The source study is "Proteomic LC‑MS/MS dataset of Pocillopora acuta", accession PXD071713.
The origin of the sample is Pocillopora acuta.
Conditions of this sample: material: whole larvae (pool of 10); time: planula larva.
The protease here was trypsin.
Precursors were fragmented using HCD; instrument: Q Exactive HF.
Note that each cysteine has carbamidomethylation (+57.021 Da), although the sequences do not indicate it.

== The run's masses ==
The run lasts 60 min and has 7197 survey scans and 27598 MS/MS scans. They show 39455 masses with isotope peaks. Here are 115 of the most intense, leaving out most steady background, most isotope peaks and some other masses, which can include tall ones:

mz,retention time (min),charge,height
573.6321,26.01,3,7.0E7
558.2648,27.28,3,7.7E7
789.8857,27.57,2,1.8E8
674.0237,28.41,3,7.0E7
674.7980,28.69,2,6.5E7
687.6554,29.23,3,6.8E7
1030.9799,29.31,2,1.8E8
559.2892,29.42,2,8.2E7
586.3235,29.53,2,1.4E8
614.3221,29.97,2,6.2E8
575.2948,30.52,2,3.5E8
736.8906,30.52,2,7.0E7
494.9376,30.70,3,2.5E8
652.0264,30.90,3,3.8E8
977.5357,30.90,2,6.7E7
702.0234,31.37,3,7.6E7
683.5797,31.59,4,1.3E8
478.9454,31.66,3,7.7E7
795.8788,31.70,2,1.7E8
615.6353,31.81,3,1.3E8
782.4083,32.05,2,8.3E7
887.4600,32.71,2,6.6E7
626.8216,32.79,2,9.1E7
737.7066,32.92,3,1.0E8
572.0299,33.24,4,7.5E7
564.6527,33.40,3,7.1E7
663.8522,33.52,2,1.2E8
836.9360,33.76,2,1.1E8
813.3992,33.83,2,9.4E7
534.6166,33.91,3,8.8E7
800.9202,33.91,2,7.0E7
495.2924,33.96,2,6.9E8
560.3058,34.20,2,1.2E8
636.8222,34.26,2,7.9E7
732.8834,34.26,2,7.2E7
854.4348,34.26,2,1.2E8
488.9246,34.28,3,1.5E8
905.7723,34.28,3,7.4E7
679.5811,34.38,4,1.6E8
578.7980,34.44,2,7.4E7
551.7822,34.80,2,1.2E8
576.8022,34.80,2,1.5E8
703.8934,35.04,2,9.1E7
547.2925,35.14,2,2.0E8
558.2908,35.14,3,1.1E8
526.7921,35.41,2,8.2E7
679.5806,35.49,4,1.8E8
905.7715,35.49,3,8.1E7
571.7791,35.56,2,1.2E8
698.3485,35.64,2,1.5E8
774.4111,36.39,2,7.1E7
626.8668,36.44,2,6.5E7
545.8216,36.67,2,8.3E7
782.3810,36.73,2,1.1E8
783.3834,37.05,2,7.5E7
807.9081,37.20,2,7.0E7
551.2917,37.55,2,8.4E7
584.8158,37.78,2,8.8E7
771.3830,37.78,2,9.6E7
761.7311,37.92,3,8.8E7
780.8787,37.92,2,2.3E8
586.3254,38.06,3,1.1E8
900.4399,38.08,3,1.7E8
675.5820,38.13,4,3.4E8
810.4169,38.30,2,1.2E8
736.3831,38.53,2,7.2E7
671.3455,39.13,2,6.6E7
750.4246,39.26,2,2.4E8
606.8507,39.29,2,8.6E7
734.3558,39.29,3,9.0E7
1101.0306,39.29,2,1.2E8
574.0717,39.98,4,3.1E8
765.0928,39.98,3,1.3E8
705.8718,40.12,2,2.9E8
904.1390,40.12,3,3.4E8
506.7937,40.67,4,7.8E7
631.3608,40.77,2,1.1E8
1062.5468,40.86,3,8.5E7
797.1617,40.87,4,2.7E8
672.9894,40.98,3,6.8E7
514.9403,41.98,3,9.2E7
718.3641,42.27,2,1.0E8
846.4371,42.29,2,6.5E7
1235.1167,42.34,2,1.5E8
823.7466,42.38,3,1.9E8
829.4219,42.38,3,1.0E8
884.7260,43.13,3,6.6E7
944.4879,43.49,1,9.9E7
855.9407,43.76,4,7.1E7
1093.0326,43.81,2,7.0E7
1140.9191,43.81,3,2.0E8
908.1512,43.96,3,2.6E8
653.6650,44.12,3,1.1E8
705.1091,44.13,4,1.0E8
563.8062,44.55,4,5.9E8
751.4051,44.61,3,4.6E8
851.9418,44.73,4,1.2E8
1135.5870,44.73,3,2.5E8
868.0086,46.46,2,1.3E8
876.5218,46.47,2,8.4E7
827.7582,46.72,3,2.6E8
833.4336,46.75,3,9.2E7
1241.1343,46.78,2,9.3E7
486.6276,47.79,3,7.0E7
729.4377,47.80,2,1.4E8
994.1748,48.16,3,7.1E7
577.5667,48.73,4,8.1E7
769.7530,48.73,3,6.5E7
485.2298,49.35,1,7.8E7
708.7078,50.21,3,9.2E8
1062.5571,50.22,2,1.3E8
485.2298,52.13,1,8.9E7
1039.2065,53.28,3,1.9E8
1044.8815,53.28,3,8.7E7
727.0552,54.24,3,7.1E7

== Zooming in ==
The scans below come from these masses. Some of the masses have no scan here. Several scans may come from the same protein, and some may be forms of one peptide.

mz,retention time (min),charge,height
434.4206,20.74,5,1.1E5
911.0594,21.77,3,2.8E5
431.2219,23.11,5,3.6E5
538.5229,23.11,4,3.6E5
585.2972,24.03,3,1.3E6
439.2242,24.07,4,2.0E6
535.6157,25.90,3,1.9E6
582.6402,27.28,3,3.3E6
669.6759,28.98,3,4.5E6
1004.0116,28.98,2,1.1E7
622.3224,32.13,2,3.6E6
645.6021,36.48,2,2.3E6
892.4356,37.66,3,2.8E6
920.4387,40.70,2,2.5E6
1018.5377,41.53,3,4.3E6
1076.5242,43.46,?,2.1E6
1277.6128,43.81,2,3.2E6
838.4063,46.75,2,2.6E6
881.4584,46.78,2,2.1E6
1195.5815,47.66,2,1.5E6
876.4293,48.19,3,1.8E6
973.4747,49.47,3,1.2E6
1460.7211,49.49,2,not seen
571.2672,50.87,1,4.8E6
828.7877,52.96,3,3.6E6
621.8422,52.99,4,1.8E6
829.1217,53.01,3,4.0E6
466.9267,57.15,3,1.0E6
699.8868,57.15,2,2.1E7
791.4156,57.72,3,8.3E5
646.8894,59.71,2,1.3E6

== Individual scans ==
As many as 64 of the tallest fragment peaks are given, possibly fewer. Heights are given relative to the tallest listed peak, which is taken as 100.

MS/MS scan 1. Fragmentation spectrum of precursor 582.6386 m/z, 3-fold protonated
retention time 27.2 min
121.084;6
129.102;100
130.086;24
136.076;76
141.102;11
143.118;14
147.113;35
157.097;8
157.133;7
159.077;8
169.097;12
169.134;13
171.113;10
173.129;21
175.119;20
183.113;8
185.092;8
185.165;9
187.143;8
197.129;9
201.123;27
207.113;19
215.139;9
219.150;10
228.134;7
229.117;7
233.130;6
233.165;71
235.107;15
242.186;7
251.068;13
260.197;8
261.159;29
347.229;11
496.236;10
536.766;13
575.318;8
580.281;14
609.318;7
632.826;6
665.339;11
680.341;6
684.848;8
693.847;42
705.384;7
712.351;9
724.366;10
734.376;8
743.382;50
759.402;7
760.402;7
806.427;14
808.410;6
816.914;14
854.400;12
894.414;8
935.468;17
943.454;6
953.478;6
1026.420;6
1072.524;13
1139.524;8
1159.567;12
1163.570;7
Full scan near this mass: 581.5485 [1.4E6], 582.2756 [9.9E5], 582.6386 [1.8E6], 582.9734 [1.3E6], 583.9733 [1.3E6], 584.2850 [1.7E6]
Best candidate: IFVGGLSHETTQESLK, very strong
Protein: RRM domain-containing protein (PMEA_00007625, A0AAU9WL45, Pocillopora meandrina)
Interpreted peaks: {"y1-H2O": 129.10, "a2": 233.17, "y14++": 743.38, "y13++": 693.85, "y1": 147.11, "b2": 261.16, "LS internal": 201.12, "y1-NH3": 130.09, "LS-CO internal": 173.13, "y8": 935.47, "GL-CO internal": 143.12, "y7": 806.43, "y15++": 816.91, "y10++": 580.28, "y9": 1072.52, "y9++": 536.77, "y10": 1159.57, "y12++": 665.34, "y3": 347.23, "GL internal": 171.11, "VG internal": 157.10, "y2": 260.20, "y13-H2O++": 684.85, "LS-H2O internal": 183.11, "y14-H2O++": 734.38, "GGL internal": 228.13, "y2-H2O": 242.19, "y6": 705.38, "y15-NH3++": 808.41}

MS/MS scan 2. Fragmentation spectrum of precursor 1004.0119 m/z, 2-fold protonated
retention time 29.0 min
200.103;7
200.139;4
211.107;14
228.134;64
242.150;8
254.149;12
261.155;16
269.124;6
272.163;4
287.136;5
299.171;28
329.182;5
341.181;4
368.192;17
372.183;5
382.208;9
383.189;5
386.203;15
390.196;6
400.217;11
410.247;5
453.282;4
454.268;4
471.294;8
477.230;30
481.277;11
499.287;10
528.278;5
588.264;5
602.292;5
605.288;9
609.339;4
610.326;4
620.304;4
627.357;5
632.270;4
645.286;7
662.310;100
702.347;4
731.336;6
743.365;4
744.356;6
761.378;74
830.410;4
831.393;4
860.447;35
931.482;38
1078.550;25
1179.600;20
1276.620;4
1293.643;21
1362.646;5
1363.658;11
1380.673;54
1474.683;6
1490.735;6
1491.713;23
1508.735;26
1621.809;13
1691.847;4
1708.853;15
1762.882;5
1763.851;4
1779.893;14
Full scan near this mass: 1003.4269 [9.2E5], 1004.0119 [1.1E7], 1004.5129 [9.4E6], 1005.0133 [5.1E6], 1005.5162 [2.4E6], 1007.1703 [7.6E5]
Best candidate: VQASLQSNTFAVVGQSENK, very strong
Protein: Transcription factor BTF3 (pdam_00015091, A0A3M6UMN4, Pocillopora damicornis)
Interpreted peaks: {"y6": 662.31, "y7": 761.38, "b2": 228.13, "y13": 1380.67, "y9": 931.48, "y8": 860.45, "y4": 477.23, "b3": 299.17, "y14": 1508.74, "y10": 1078.55, "y14-NH3": 1491.71, "y12": 1293.64, "y11": 1179.60, "b4-H2O": 368.19, "y2": 261.16, "y16": 1708.85, "b4": 386.20, "b2-NH3": 211.11, "y17": 1779.89, "y15": 1621.81, "y13-NH3": 1363.66, "QASL internal": 400.22, "b5-H2O": 481.28, "b5": 499.29, "y5": 605.29, "a5": 471.29, "LQ internal": 242.15, "QA internal": 200.10, "y6-NH3": 645.29, "y7-NH3": 744.36, "y14-H2O": 1490.74, "y3": 390.20, "QAS-H2O internal": 269.12, "y5-NH3": 588.26, "SLQ internal": 329.18, "QAS internal": 287.14, "b6-NH3": 610.33, "y12-NH3": 1276.62, "b6-H2O": 609.34, "a2": 200.14, "y7-H2O": 743.37}

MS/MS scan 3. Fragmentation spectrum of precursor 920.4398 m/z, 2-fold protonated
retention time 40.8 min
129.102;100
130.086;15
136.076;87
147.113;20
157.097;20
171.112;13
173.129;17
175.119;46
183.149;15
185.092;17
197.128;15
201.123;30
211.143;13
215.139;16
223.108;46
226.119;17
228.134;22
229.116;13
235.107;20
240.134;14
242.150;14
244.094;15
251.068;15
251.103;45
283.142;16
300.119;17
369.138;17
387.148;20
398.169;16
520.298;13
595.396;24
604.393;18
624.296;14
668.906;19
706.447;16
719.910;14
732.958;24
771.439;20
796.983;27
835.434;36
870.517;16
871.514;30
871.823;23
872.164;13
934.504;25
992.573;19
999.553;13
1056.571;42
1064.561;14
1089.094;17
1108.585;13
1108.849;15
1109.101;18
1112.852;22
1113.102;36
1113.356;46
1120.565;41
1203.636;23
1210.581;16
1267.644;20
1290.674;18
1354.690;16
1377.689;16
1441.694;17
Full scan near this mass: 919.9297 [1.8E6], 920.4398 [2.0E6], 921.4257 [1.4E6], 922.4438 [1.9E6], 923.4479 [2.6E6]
Best candidate: SYFSSFGEVTDVVVM(ox)R at M+1, very strong
Protein: RRM domain-containing protein (PMEA_00007625, A0AAU9WL45, Pocillopora meandrina)
Interpreted peaks: {"immonium Y": 136.08, "y1": 175.12, "a2": 223.11, "b2": 251.10, "y10-CH4SO": 1056.57, "y10": 1120.57, "y7": 835.43, "y8": 934.50, "y11-CH4SO": 1203.64, "y11": 1267.64, "y7-CH4SO": 771.44, "y12-CH4SO": 1290.67, "y13": 1441.69, "b3": 398.17, "y12": 1354.69, "y9-CH4SO": 999.55, "y4": 520.30}

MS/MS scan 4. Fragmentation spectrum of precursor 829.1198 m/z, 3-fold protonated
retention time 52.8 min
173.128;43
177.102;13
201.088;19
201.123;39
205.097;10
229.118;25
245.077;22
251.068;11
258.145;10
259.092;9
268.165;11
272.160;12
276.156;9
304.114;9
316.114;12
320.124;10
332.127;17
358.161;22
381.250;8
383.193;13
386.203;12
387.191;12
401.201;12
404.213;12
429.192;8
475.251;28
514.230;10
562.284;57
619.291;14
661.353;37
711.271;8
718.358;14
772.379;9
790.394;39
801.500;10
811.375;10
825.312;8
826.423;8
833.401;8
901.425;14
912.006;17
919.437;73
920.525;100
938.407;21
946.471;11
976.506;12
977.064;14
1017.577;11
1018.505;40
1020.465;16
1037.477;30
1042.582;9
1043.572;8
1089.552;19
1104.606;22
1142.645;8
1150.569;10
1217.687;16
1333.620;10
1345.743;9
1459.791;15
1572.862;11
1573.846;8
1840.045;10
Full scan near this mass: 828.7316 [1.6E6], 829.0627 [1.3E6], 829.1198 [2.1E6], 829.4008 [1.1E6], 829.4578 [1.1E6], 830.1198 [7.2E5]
Best candidate: SIAEMLPGILNQLSSEGLTNLRK at M+1, very strong
Protein: Transcription factor BTF3 (pdam_00015091, A0A3M6UMN4, Pocillopora damicornis)
Interpreted peaks: {"y17++": 920.53, "a2": 173.13, "b2": 201.12, "y10": 1104.61, "y17-NH3++": 912.01, "AEM internal": 332.13, "y11": 1217.69, "y13": 1459.79, "y18++": 977.06, "b4-H2O": 383.19, "GLTN internal": 386.20, "b4": 401.20, "SEGL internal": 387.19, "b3": 272.16, "LPG internal": 268.17, "y9": 1017.58, "y14": 1572.86, "y7": 801.50, "y17": 1840.05, "b5-H2O": 514.23, "SSE internal": 304.11, "y12": 1345.74, "y19++": 1042.58, "LPGI internal": 381.25}

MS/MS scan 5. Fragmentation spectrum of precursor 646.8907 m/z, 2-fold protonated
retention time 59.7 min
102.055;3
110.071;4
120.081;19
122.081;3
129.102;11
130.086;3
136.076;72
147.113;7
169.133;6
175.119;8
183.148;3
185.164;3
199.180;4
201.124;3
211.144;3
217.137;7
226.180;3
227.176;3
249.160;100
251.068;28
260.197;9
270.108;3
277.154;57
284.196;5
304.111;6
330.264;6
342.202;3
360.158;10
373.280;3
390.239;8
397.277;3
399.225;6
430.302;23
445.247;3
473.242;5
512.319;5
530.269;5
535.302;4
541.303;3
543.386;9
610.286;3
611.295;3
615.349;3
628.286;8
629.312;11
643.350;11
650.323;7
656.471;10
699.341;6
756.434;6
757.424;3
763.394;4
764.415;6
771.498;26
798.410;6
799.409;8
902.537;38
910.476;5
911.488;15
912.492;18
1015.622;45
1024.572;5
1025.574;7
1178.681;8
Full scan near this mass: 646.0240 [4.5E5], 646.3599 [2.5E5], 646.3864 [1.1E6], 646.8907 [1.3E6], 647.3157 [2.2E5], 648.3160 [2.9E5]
Best candidate: LYLMDLIGLLK at M+1, very strong
Protein: SAM domain-containing protein (pdam_00017898, A0A3M6TD92, Pocillopora damicornis)
Interpreted peaks: {"a2": 249.16, "immonium Y": 136.08, "b2": 277.15, "y9": 1015.62, "y8": 902.54, "y7": 771.50, "y4": 430.30, "y1-H2O": 129.10, "LMD internal": 360.16, "y6": 656.47, "y5": 543.39, "y2": 260.20, "y10": 1178.68, "b3": 390.24, "y1": 147.11, "DLIG internal": 399.23, "LIG internal": 284.20, "LMDL internal": 473.24, "LI-CO internal": 199.18, "y3": 373.28, "y1-NH3": 130.09, "DLI internal": 342.20, "LI internal": 227.18}

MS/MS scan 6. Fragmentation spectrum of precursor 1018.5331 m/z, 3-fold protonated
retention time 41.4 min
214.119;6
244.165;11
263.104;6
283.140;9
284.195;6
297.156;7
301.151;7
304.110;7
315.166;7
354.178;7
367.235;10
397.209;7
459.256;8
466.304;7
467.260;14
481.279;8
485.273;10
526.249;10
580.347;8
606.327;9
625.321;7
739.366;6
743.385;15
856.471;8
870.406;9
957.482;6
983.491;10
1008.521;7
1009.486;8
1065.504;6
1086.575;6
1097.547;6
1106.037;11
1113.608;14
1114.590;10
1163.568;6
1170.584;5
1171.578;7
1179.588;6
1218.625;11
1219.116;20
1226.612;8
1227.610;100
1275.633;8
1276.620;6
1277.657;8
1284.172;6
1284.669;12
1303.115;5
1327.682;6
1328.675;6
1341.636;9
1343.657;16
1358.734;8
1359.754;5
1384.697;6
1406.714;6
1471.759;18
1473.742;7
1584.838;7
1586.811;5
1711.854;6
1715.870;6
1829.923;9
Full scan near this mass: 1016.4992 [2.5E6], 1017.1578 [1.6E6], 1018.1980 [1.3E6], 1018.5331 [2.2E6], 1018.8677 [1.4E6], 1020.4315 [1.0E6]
Best candidate: LAVNSIPGIEEVNMIKDDGTVIHFTNPK at M+2, very strong
Protein: Transcription factor BTF3 (pdam_00015091, A0A3M6UMN4, Pocillopora damicornis)
Interpreted peaks: {"y22++": 1227.61, "y22-NH3++": 1219.12, "y13": 1471.76, "y12": 1343.66, "y6": 743.39, "b5-H2O": 467.26, "y10": 1113.61, "y23++ isotope": 1284.67, "y22-H2O++": 1218.63, "y2": 244.17, "PGIEE internal": 526.25, "b5": 485.27, "VNS-H2O internal": 283.14, "y5": 606.33, "y16": 1829.92, "y4": 459.26, "y23-NH3++": 1275.63, "b6-H2O": 580.35, "y7": 856.47, "y14": 1584.84, "PGIEEV internal": 625.32, "NSI-H2O internal": 297.16, "PGIE internal": 397.21, "NSI internal": 315.17, "VNS internal": 301.15, "VN internal": 214.12, "y25++": 1384.70, "y24++": 1327.68, "y23++": 1284.17, "y15": 1715.87, "b3": 284.20, "y21-NH3++": 1170.58}

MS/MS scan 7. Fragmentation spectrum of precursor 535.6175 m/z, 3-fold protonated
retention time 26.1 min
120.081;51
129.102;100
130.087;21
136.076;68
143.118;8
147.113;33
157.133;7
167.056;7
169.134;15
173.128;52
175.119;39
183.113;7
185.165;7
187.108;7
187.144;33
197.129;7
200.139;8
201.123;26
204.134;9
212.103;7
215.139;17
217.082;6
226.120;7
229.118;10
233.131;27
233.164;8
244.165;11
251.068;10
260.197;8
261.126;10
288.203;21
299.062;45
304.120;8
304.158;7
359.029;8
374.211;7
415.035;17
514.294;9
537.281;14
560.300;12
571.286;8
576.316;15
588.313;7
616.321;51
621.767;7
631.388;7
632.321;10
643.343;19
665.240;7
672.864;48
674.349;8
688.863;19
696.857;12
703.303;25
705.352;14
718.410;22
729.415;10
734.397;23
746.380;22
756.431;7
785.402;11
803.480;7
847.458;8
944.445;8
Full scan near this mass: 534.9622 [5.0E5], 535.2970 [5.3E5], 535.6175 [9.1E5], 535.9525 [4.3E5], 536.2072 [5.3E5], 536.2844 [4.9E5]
Best candidate: M(ox)LIGGFYHRPEIR, very strong
Protein: (S)-3-amino-2-methylpropionate transaminase (pdam_00022101, A0A3M6TBU0, Pocillopora damicornis)
Interpreted peaks: {"immonium Y": 136.08, "y10++": 616.32, "immonium F": 120.08, "y11++": 672.86, "y1": 175.12, "a2": 233.13, "y2": 288.20, "b2": 261.13, "y4": 514.29, "b2-CH4SO": 197.13, "b3": 374.21}
Probably co-isolated: SKLQADLESTQAALK/3 at m/z 534.96, with y1 147.11, y2 260.20, b6 643.34, y7 718.41, b7 756.43, y8 847.46

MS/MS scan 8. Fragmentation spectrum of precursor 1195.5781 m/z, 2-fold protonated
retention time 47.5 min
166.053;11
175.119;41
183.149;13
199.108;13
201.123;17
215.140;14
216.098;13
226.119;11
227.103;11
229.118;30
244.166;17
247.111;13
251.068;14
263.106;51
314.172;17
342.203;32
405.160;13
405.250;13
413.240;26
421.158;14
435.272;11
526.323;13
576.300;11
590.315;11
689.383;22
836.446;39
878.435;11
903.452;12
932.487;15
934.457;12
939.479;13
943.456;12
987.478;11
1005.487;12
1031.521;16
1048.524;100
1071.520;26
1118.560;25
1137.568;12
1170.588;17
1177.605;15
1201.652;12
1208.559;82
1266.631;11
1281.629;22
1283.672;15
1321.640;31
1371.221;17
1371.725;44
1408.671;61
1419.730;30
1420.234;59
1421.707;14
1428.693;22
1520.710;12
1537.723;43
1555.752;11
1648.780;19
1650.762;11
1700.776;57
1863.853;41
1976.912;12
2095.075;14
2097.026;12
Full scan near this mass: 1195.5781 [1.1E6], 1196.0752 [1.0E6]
Best candidate: VELALYYESLCPDCQLFIR at M+1, very strong
Protein: Gamma-interferon-inducible lysosomal thiol reductase (PMEA_00000983, A0AAU9VLT3, Pocillopora meandrina)
Interpreted peaks: {"y8": 1048.52, "y9": 1208.56, "y11": 1408.67, "y13": 1700.78, "y12": 1537.72, "y14": 1863.85, "y1": 175.12, "y6": 836.45, "b3": 342.20, "y10": 1321.64, "b2": 229.12, "b4": 413.24, "b6": 689.38, "a2": 201.12, "ELA internal": 314.17, "b5": 526.32, "y15": 1976.91, "y3": 435.27}

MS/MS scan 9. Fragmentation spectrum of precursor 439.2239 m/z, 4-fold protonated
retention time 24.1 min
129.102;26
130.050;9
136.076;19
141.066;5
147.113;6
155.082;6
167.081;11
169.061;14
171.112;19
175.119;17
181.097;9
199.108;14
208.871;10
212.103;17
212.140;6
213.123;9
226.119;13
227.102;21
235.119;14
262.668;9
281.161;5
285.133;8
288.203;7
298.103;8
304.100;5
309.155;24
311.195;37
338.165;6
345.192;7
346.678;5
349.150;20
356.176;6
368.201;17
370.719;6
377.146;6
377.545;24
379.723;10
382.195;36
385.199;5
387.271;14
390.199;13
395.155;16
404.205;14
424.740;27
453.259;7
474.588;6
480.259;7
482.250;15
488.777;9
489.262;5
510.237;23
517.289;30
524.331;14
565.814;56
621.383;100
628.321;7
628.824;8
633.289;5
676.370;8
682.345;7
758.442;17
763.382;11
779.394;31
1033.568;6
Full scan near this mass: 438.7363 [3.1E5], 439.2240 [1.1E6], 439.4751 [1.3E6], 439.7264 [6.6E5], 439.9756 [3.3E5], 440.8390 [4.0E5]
Best candidate: EGEPPNPGAFHPHVLR, very strong
Protein: SAM domain-containing protein (pdam_00017898, A0A3M6TD92, Pocillopora damicornis)
Interpreted peaks: {"y5": 621.38, "y10++": 565.81, "y5++": 311.20, "y9++": 517.29, "PPN internal": 309.16, "y10+++": 377.55, "EP internal": 227.10, "y1": 175.12, "y6": 758.44, "PN internal": 212.10, "b4-H2O": 395.16, "HP internal": 235.12, "y4": 524.33, "EP-CO internal": 199.11, "b2-H2O": 169.06, "y3": 387.27, "PGA internal": 226.12, "y6++": 379.72, "y8++": 488.78, "y4++": 262.67, "FH internal": 285.13, "b3-H2O": 298.10, "y13+++": 480.26, "y9+++": 345.19, "y7++": 453.26, "y2": 288.20, "y9": 1033.57, "PG internal": 155.08}

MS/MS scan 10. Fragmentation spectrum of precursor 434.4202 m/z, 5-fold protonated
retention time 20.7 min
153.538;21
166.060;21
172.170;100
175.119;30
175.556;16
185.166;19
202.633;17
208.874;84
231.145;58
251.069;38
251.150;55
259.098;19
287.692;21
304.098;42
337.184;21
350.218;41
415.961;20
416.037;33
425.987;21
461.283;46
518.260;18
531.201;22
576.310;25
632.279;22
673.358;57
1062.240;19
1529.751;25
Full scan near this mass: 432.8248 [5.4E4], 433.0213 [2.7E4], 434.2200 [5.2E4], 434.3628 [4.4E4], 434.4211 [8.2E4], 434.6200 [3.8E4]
Best candidate: VIHVNLM(ox)YEHNQPDGTKR at M+1, strong
Protein: RRM domain-containing protein (PMEA_00007625, A0AAU9WL45, Pocillopora meandrina)
Interpreted peaks: {"y4++": 231.15, "y6": 673.36, "y4": 461.28, "b3": 350.22, "y1": 175.12, "y5": 576.31, "y6++": 337.18, "a2": 185.17, "y3++": 202.63}

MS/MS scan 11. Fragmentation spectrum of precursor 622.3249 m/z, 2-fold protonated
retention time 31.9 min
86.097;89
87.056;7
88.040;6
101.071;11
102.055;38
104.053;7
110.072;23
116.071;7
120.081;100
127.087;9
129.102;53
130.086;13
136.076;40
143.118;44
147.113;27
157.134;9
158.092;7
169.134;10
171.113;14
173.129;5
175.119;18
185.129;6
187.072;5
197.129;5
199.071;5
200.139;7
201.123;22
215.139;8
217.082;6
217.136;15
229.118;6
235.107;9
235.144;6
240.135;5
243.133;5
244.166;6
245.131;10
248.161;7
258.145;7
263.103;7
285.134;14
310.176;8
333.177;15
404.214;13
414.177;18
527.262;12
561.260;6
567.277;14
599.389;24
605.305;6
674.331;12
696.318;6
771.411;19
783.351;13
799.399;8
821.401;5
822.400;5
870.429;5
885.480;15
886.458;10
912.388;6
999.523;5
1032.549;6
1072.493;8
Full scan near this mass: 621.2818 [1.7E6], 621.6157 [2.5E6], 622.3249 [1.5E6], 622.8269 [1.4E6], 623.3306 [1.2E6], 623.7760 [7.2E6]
Best candidate: NPFGNDPITLR, strong
Protein: Beta-lactamase-related domain-containing protein (pdam_00020614, A0A3M6UHT3, Pocillopora damicornis)
Interpreted peaks: {"immonium F": 120.08, "immonium L/I": 86.10, "y5": 599.39, "y1": 175.12, "y8": 885.48, "y1-NH3": 158.09, "a1": 87.06, "y9": 1032.55, "immonium D": 88.04}
Probably co-isolated: FHEIFFEESEYAGEK/3 at m/z 621.28, with y1 147.11, b2 285.13, y3 333.18, y4 404.21, b3 414.18, b4 527.26, y5 567.28, b5 674.33, y6 696.32, y7 783.35, b6 821.40, y8 912.39

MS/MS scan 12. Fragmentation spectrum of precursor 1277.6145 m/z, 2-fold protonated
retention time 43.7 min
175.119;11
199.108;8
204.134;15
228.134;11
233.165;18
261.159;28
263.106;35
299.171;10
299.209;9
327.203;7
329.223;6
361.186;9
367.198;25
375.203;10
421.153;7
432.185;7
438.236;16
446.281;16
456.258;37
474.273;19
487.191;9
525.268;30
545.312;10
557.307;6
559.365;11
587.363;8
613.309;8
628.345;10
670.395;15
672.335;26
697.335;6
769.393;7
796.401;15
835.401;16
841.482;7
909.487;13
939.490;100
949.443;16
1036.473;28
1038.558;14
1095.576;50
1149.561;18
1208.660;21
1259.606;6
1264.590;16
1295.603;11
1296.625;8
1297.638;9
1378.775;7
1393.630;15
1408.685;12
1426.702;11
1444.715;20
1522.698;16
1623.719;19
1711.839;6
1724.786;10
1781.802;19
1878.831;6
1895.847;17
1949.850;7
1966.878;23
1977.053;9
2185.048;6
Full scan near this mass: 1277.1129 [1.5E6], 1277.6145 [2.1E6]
Best candidate: IFVGGIANGTTEEDLSNYFSAYGK at M+1, very strong
Protein: RRM domain-containing protein (PMEA_00007625, A0AAU9WL45, Pocillopora meandrina)
Interpreted peaks: {"b5-H2O": 456.26, "y5": 525.27, "y9": 1036.47, "b2": 261.16, "y6": 672.34, "y3": 367.20, "y18": 1966.88, "b5": 474.27, "y14": 1623.72, "y16": 1781.80, "a2": 233.17, "y10": 1149.56, "y17": 1895.85, "y7": 835.40, "y11": 1264.59, "y13": 1522.70, "y8": 949.44, "y4": 438.24, "a5": 446.28, "y12": 1393.63, "y2": 204.13, "a6": 559.37, "GGI internal": 228.13, "IAN internal": 299.17, "y15": 1724.79, "FVGG internal": 361.19, "b6": 587.36, "y18-NH3": 1949.85, "VGGI internal": 327.20, "y17-NH3": 1878.83}

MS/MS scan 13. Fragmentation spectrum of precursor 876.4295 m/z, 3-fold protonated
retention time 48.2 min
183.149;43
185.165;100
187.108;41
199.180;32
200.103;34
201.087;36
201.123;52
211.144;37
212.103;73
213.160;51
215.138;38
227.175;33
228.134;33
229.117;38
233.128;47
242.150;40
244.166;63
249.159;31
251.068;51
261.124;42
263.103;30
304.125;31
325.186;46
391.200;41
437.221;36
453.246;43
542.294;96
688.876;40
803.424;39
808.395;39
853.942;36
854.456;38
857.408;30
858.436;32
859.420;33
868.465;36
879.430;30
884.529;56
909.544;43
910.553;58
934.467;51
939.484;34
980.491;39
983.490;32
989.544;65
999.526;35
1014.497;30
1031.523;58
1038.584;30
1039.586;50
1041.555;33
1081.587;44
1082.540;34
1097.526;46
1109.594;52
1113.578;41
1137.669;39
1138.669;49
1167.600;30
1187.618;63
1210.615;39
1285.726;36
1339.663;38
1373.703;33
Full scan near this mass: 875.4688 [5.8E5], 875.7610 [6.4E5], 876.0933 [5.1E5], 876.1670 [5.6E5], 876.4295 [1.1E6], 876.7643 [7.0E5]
Best candidate: LVTSFDTVEDFWGVYNHIQAASK, weak
Protein: Eukaryotic translation initiation factor 4E (PMEA_00000843, A0AAU9VKQ2, Pocillopora meandrina), if the peptide is right
Interpreted peaks: {"a2": 185.17, "y11": 1187.62, "y9": 1031.52, "b2": 213.16, "y10-NH3": 1113.58, "y8": 868.47, "y12": 1373.70, "y9-NH3": 1014.50}

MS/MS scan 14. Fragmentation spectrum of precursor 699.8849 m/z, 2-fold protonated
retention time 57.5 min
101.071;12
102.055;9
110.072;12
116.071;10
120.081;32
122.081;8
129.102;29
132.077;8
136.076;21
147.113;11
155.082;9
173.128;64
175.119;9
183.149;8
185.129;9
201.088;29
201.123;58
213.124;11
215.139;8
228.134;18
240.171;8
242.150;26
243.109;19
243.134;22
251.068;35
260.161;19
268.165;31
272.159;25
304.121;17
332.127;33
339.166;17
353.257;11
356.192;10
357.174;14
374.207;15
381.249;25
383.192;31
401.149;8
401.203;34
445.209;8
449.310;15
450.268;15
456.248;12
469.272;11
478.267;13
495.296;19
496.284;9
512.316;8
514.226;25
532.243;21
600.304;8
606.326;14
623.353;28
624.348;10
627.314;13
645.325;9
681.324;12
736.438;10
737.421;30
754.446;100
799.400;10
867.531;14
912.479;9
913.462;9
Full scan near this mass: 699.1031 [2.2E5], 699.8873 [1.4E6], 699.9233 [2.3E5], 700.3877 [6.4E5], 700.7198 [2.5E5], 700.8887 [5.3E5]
Best candidate: SIAEMLPGILNQL, very strong
Protein: Transcription factor BTF3 (pdam_00015091, A0A3M6UMN4, Pocillopora damicornis)
Interpreted peaks: {"y7": 754.45, "a2": 173.13, "b2": 201.12, "b4": 401.20, "AEM internal": 332.13, "b4-H2O": 383.19, "LPG internal": 268.17, "y7-NH3": 737.42, "AE internal": 201.09, "PGILNQ internal": 623.35, "y2-H2O": 242.15, "b5-H2O": 514.23, "b3": 272.16, "LPGI internal": 381.25, "y2-NH3": 243.13, "b5": 532.24, "NQ internal": 243.11, "y2": 260.16, "PGILN internal": 495.30, "LN internal": 228.13, "y3": 374.21, "y8": 867.53, "y3-NH3": 357.17, "b6-H2O": 627.31, "immonium Q": 101.07, "y3-H2O": 356.19, "b8": 799.40, "PG internal": 155.08, "b9": 912.48, "b6": 645.33, "IA internal": 185.13, "immonium E": 102.06, "IAEM internal": 445.21}

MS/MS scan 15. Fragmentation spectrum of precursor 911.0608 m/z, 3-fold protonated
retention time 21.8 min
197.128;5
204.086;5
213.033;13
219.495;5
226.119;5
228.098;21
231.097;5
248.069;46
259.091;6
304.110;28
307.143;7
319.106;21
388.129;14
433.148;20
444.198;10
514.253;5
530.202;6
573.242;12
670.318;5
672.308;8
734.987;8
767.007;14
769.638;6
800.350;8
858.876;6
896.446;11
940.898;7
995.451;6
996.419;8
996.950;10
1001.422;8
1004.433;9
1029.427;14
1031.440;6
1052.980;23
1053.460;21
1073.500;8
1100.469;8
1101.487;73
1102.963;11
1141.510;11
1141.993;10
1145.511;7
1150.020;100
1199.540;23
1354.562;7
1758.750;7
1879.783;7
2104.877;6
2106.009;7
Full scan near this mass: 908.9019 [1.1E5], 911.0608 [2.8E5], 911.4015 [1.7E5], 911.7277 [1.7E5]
Best candidate: SCANPPPQYGGSGCVGLNDQVEHCK, very strong
Protein: Hemicentin-1 (PMEA_00016054, A0AAU9X4B3, Pocillopora meandrina)
Interpreted peaks: {"y21++": 1150.02, "y20++": 1101.49, "b2": 248.07, "y10": 1199.54, "b3": 319.11, "b4": 433.15, "y8": 1029.43, "y4": 573.24, "y21-NH3++": 1141.51, "y3": 444.20, "y18++": 1004.43, "y5": 672.31, "y2": 307.14, "y17": 1879.78, "y16++": 858.88, "y19": 2104.88, "b5": 530.20, "PQ internal": 226.12}

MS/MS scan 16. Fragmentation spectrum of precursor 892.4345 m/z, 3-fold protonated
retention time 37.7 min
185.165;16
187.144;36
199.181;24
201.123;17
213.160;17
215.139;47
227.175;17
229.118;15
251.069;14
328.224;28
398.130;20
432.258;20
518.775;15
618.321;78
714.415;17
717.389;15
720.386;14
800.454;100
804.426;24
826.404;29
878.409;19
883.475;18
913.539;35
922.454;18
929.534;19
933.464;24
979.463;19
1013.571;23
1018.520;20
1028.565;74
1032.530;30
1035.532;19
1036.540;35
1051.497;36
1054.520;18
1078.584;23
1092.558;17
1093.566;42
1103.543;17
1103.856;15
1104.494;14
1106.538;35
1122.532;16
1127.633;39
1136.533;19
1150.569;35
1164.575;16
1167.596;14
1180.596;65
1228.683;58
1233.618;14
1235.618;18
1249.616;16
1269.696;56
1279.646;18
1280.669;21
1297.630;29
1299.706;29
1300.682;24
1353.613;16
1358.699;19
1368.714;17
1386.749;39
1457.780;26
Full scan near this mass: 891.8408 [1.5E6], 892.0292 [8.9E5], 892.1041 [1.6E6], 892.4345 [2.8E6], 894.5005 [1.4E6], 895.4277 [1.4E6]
Best candidate: SLKIDYDSIEACVSGPLGNELEHK at M+1, strong
Protein: Gamma-interferon-inducible lysosomal thiol reductase (PMEA_00000983, A0AAU9VLT3, Pocillopora meandrina)
Interpreted peaks: {"b11++": 618.32, "y11": 1180.60, "y10": 1093.57, "y9": 1036.54, "y7": 826.40, "b9-NH3": 1018.52, "b9": 1035.53, "y12": 1279.65, "b8": 922.45, "b11": 1235.62, "b2": 201.12, "b21-H2O++": 1122.53, "b10": 1164.58, "y9++": 518.78, "b6": 720.39}

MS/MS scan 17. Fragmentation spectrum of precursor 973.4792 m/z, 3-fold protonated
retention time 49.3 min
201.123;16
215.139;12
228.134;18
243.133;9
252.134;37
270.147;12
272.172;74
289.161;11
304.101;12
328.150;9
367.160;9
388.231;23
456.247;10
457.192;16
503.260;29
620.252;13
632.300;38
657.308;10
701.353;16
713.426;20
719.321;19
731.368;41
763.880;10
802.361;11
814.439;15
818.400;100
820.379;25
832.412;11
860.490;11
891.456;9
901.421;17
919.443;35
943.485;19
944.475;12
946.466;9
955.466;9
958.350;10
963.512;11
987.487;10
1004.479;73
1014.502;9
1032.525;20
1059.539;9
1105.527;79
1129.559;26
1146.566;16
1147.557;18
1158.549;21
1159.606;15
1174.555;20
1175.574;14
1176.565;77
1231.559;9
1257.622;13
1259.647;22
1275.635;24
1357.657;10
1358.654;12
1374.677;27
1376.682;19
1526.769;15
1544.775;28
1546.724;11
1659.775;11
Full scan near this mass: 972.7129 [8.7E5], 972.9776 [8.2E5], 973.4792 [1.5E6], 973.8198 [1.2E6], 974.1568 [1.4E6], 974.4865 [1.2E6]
Best candidate: LSPTEEYVLNLDPATVATWSVEDVNR, strong
Protein: SAM domain-containing protein (pdam_00017898, A0A3M6TD92, Pocillopora damicornis)
Interpreted peaks: {"y7": 818.40, "y9": 1105.53, "y10": 1176.57, "y8": 1004.48, "y6": 731.37, "y5": 632.30, "y4++": 252.13, "b8": 919.44, "y4": 503.26, "y14": 1544.78, "b12": 1374.68, "b7": 820.38, "y11": 1275.64, "y3": 388.23, "b11": 1259.65, "y10-H2O": 1158.55, "b9": 1032.53, "PTEEYV internal": 719.32, "y12": 1376.68, "LN internal": 228.13, "b8-H2O": 901.42, "b10": 1146.57, "b2": 201.12, "PTEE internal": 457.19, "y14-H2O": 1526.77, "y11-H2O": 1257.62, "b12-NH3 isotope": 1358.65, "PAT internal": 270.15, "y2": 289.16, "b7-H2O": 802.36, "y14-H2O++": 763.88, "b12-NH3": 1357.66, "LNLD internal": 456.25, "b6": 657.31, "PTE internal": 328.15}

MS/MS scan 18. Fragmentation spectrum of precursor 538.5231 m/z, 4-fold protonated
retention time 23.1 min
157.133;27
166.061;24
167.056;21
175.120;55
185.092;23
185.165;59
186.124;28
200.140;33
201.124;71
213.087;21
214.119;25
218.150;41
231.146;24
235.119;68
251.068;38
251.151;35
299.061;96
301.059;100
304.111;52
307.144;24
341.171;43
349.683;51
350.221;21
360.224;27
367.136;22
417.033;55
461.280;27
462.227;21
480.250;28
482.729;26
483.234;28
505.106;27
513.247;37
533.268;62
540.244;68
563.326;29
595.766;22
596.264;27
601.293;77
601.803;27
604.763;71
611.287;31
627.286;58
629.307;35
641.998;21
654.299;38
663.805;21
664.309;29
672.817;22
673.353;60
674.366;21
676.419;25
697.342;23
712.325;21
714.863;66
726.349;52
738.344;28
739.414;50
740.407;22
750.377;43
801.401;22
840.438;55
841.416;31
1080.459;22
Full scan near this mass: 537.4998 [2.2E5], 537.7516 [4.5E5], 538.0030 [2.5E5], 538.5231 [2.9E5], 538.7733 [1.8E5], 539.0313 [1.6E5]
Best candidate: VIHVNLMYEHNQPDGTKR, strong
Protein: RRM domain-containing protein (PMEA_00007625, A0AAU9WL45, Pocillopora meandrina)
Interpreted peaks: {"y15+++": 601.29, "y6": 673.35, "a2": 185.17, "y1": 175.12, "b5": 563.33, "y11-NH3++": 664.31, "y12++": 738.34, "y4": 461.28, "b6": 676.42, "y4++": 231.15, "y11++": 672.82, "y11-H2O++": 663.81, "b3": 350.22}

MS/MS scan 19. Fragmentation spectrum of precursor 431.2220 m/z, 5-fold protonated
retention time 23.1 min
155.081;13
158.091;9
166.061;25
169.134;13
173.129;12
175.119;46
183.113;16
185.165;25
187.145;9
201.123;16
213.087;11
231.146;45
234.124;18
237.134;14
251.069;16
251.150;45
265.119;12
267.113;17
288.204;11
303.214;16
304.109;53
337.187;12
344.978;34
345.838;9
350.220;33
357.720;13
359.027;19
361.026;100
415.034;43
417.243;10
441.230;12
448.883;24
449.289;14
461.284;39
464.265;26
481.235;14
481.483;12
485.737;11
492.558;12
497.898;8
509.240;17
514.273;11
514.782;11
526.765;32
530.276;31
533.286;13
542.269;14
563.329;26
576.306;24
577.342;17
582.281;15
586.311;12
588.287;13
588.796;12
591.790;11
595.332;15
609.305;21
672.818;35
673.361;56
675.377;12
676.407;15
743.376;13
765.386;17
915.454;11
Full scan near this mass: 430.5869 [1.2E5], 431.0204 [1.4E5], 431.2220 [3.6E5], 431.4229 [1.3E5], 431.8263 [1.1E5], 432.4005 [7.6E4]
Best candidate: VIHVNLMYEHNQPDGTKR at M+1, very strong
Protein: RRM domain-containing protein (PMEA_00007625, A0AAU9WL45, Pocillopora meandrina)
Interpreted peaks: {"y6": 673.36, "y1": 175.12, "y4++": 231.15, "y4": 461.28, "y11++": 672.82, "b3": 350.22, "y9++": 526.77, "b5": 563.33, "IHVN internal": 464.27, "a2": 185.17, "y5": 576.31, "y11+++": 448.88, "y2": 303.21, "b6": 676.41, "y10-H2O++": 582.28, "b4": 449.29, "y6++": 337.19, "y12+++": 492.56, "y8": 915.45, "y1-NH3": 158.09}

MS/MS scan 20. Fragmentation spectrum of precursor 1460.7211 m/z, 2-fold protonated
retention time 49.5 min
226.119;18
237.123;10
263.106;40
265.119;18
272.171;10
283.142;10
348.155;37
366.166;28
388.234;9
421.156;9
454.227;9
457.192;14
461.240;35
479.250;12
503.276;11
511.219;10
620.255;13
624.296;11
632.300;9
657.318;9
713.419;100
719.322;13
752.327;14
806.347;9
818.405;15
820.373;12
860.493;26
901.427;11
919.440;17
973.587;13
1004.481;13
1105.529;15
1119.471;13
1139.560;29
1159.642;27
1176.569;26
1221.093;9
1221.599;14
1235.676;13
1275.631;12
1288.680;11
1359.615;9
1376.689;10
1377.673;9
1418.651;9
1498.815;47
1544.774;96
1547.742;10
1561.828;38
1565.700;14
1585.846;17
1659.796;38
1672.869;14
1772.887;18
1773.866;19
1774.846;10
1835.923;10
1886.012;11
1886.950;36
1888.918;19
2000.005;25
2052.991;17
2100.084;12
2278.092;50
Best candidate: LSPTEEYVLNLDPATVATWSVEDVNR at M+2, very strong
Protein: SAM domain-containing protein (pdam_00017898, A0A3M6TD92, Pocillopora damicornis)
Interpreted peaks: {"y14": 1544.77, "y15": 1659.80, "y17": 1886.95, "y10": 1176.57, "y18": 2000.01, "y16": 1772.89, "b8": 919.44, "y9": 1105.53, "y7": 818.41, "PTEE internal": 457.19, "PTEEYV internal": 719.32, "PTEEY internal": 620.26, "y8": 1004.48, "b7": 820.37, "y11": 1275.63, "b8-H2O": 901.43, "y12": 1376.69, "y3": 388.23, "y5": 632.30, "b6": 657.32}

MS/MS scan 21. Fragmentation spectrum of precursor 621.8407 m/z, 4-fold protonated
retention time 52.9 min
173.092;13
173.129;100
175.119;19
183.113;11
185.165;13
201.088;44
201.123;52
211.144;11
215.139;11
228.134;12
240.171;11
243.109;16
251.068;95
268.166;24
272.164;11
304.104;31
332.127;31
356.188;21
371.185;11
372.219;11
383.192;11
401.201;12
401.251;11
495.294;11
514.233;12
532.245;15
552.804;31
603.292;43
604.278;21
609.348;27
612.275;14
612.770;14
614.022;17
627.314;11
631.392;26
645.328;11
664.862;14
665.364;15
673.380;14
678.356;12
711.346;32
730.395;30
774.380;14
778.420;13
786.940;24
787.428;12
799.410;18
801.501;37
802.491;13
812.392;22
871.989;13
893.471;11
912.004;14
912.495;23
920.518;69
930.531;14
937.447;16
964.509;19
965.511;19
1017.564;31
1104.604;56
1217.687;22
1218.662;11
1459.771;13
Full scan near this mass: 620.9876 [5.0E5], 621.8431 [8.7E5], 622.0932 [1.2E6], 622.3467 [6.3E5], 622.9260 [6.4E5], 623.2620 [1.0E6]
Relative to scan 14, the neutral mass is about 1085.58 Da heavier. Recurring here: scan 14's b2, b3, b4, b5, b6, b8 and b9. Shifted by that mass: that scan's y3 to 1459.77 (y13 here).
Best candidate: SIAEMLPGILNQLSSEGLTNLRK, very strong
Protein: Transcription factor BTF3 (pdam_00015091, A0A3M6UMN4, Pocillopora damicornis)
Interpreted peaks: {"a2": 173.13, "y17++": 920.52, "y10": 1104.60, "b2": 201.12, "AE internal": 201.09, "y7": 801.50, "AEM internal": 332.13, "y9": 1017.56, "y10++": 552.80, "y13++": 730.40, "y11++": 609.35, "y5": 631.39, "LPG internal": 268.17, "y14++": 786.94, "b9": 912.50, "y11": 1217.69, "b8": 799.41, "y17+++": 614.02, "NQ internal": 243.11, "b5": 532.25, "y12-NH3++ isotope": 665.36, "y12++": 673.38, "y17-NH3++": 912.00, "y8": 930.53, "y12-NH3++": 664.86, "AE-CO internal": 173.09, "y14-NH3++": 778.42, "y16++": 871.99, "y13": 1459.77, "LN internal": 228.13, "b4": 401.20, "b5-H2O": 514.23, "b3": 272.16, "LP internal": 211.14, "b4-H2O": 383.19, "y7++": 401.25, "b6-H2O": 627.31, "b2-H2O": 183.11, "b6": 645.33, "LT internal": 215.14, "PGILN internal": 495.29}

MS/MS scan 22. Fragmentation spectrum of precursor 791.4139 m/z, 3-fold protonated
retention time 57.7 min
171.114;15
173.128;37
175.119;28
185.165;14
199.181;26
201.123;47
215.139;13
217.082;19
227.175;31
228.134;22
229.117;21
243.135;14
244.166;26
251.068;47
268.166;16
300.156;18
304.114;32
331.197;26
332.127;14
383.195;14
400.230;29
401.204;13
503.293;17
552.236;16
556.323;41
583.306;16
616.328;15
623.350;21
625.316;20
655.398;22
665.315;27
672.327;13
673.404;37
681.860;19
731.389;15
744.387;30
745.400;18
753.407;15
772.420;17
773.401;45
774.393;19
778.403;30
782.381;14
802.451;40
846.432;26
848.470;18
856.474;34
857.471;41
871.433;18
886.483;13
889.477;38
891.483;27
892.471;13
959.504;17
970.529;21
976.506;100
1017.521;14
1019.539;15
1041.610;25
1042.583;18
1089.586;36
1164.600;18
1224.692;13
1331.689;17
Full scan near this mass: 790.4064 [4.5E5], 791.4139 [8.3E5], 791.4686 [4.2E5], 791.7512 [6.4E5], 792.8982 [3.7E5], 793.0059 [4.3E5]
Best candidate: SIAEM(ox)LPGILNQLSSEGLTNLR, strong
Protein: Transcription factor BTF3 (pdam_00015091, A0A3M6UMN4, Pocillopora damicornis)
Interpreted peaks: {"y9": 976.51, "b2": 201.12, "y7": 802.45, "y8": 889.48, "a2": 173.13, "y6": 673.40, "y10": 1089.59, "y16++": 856.47, "SSE internal": 304.11, "y1": 175.12, "a3": 244.17, "y6-H2O": 655.40, "PGILNQ internal": 623.35, "EGL internal": 300.16, "y4": 503.29, "y12": 1331.69, "LPG internal": 268.17, "b4-H2O": 383.20, "b4": 401.20}
Probably co-isolated: SEVEQVQAVIDGVQLLIEM(ox)EK/3 at m/z 791.75, with b2 217.08, y4 552.24, y5 665.32, y6 778.40, y7 891.48, y8 1019.54

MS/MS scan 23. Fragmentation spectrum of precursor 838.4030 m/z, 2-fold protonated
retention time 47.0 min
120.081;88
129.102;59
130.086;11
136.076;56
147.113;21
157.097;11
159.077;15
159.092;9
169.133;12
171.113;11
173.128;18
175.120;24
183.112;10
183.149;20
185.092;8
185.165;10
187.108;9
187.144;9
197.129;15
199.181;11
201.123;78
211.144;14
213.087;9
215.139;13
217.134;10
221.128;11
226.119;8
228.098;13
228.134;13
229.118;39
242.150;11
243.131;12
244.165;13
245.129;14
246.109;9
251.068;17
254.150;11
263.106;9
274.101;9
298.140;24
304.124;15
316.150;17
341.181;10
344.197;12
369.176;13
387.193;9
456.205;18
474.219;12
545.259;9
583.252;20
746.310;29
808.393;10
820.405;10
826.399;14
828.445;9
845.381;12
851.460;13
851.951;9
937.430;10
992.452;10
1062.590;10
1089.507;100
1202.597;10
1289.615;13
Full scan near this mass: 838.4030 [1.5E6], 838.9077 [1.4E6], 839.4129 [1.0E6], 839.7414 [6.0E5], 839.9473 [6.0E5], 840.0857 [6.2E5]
Best candidate: DISASLPFVYCFEK, very strong
Protein: Gamma-interferon-inducible lysosomal thiol reductase (PMEA_00000983, A0AAU9VLT3, Pocillopora meandrina)
Interpreted peaks: {"y8": 1089.51, "immonium F": 120.08, "a2": 201.12, "y1-H2O": 129.10, "immonium Y": 136.08, "b2": 229.12, "y5": 746.31, "b3-H2O": 298.14, "y1": 147.11, "y4": 583.25, "LP-CO internal": 183.15, "b5-H2O": 456.21, "b3": 316.15, "SA internal": 159.08, "LP internal": 211.14, "PF internal": 245.13, "b4-H2O": 369.18, "SAS-H2O internal": 228.10, "y10": 1289.62, "y6": 845.38, "b5": 474.22, "PFV internal": 344.20, "y1-NH3": 130.09, "y7": 992.45, "y9": 1202.60, "PF-CO internal": 217.13, "b4": 387.19, "SAS internal": 246.11, "y8++": 545.26}

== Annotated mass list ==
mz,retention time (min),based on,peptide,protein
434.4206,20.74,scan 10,VIHVNLM(ox)YEHNQPDGTKR at M+1,RRM domain-containing protein (A0AAU9WL45)
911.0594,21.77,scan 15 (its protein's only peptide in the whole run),SCANPPPQYGGSGCVGLNDQVEHCK,Hemicentin-1 (A0AAU9X4B3) (rests on one peptide)
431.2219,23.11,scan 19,VIHVNLMYEHNQPDGTKR at M+1,RRM domain-containing protein (A0AAU9WL45)
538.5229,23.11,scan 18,VIHVNLMYEHNQPDGTKR,RRM domain-containing protein (A0AAU9WL45)
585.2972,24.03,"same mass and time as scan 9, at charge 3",EGEPPNPGAFHPHVLR,SAM domain-containing protein (A0A3M6TD92)
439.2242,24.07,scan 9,EGEPPNPGAFHPHVLR,SAM domain-containing protein (A0A3M6TD92)
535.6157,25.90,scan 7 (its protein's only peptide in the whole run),M(ox)LIGGFYHRPEIR,(S)-3-amino-2-methylpropionate transaminase (A0A3M6TBU0) (rests on one peptide)
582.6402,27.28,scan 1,IFVGGLSHETTQESLK,RRM domain-containing protein (A0AAU9WL45)
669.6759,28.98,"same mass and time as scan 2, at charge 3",VQASLQSNTFAVVGQSENK,Transcription factor BTF3 (A0A3M6UMN4)
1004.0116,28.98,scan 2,VQASLQSNTFAVVGQSENK,Transcription factor BTF3 (A0A3M6UMN4)
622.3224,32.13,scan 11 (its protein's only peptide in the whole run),NPFGNDPITLR,Beta-lactamase-related domain-containing protein (A0A3M6UHT3) (rests on one peptide)
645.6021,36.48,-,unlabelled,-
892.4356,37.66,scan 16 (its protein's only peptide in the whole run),SLKIDYDSIEACVSGPLGNELEHK at M+1,Gamma-interferon-inducible lysosomal thiol reductase (A0AAU9VLT3) (rests on one peptide)
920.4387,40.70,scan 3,SYFSSFGEVTDVVVM(ox)R at M+1,RRM domain-containing protein (A0AAU9WL45)
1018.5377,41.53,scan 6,LAVNSIPGIEEVNMIKDDGTVIHFTNPK at M+2,Transcription factor BTF3 (A0A3M6UMN4)
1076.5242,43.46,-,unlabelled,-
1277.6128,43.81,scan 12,IFVGGIANGTTEEDLSNYFSAYGK at M+1,RRM domain-containing protein (A0AAU9WL45)
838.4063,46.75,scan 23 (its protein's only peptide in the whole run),DISASLPFVYCFEK,Gamma-interferon-inducible lysosomal thiol reductase (A0AAU9VLT3) (rests on one peptide)
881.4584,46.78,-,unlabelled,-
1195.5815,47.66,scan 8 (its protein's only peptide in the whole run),VELALYYESLCPDCQLFIR at M+1,Gamma-interferon-inducible lysosomal thiol reductase (A0AAU9VLT3) (rests on one peptide)
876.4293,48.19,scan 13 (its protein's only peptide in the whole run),LVTSFDTVEDFWGVYNHIQAASK (uncertain),"Eukaryotic translation initiation factor 4E (A0AAU9VKQ2), if the peptide is right (rests on one peptide)"
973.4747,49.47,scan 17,LSPTEEYVLNLDPATVATWSVEDVNR,SAM domain-containing protein (A0A3M6TD92)
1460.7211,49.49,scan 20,LSPTEEYVLNLDPATVATWSVEDVNR at M+2,SAM domain-containing protein (A0A3M6TD92)
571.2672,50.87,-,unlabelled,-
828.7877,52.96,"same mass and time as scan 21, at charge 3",SIAEMLPGILNQLSSEGLTNLRK,Transcription factor BTF3 (A0A3M6UMN4)
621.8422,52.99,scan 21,SIAEMLPGILNQLSSEGLTNLRK,Transcription factor BTF3 (A0A3M6UMN4)
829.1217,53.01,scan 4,SIAEMLPGILNQLSSEGLTNLRK at M+1,Transcription factor BTF3 (A0A3M6UMN4)
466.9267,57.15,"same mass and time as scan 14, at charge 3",SIAEMLPGILNQL,Transcription factor BTF3 (A0A3M6UMN4)
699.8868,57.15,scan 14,SIAEMLPGILNQL,Transcription factor BTF3 (A0A3M6UMN4)
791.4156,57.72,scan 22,SIAEM(ox)LPGILNQLSSEGLTNLR,Transcription factor BTF3 (A0A3M6UMN4)
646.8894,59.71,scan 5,LYLMDLIGLLK at M+1,SAM domain-containing protein (A0A3M6TD92)

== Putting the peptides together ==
- Scans 1, 3, 10, 12, 18 and 19: 4 peptides of RRM domain-containing protein (PMEA_00007625, A0AAU9WL45, Pocillopora meandrina). These scans cover residues 14-45 and 112-153 of its 421 residues.
- Scans 2, 4, 6, 14, 21 and 22: 5 peptides of Transcription factor BTF3 (pdam_00015091, A0A3M6UMN4, Pocillopora damicornis). These scans cover residues 58-127 of its 169 residues.
- Scans 5, 9, 17 and 20: 3 peptides of SAM domain-containing protein (pdam_00017898, A0A3M6TD92, Pocillopora damicornis). These scans cover residues 35-60, 105-115 and 227-242 of its 266 residues.
- Scans 8, 16 and 23: 3 peptides of Gamma-interferon-inducible lysosomal thiol reductase (PMEA_00000983, A0AAU9VLT3, Pocillopora meandrina). These scans cover residues 27-45, 104-117 and 135-158 of its 470 residues.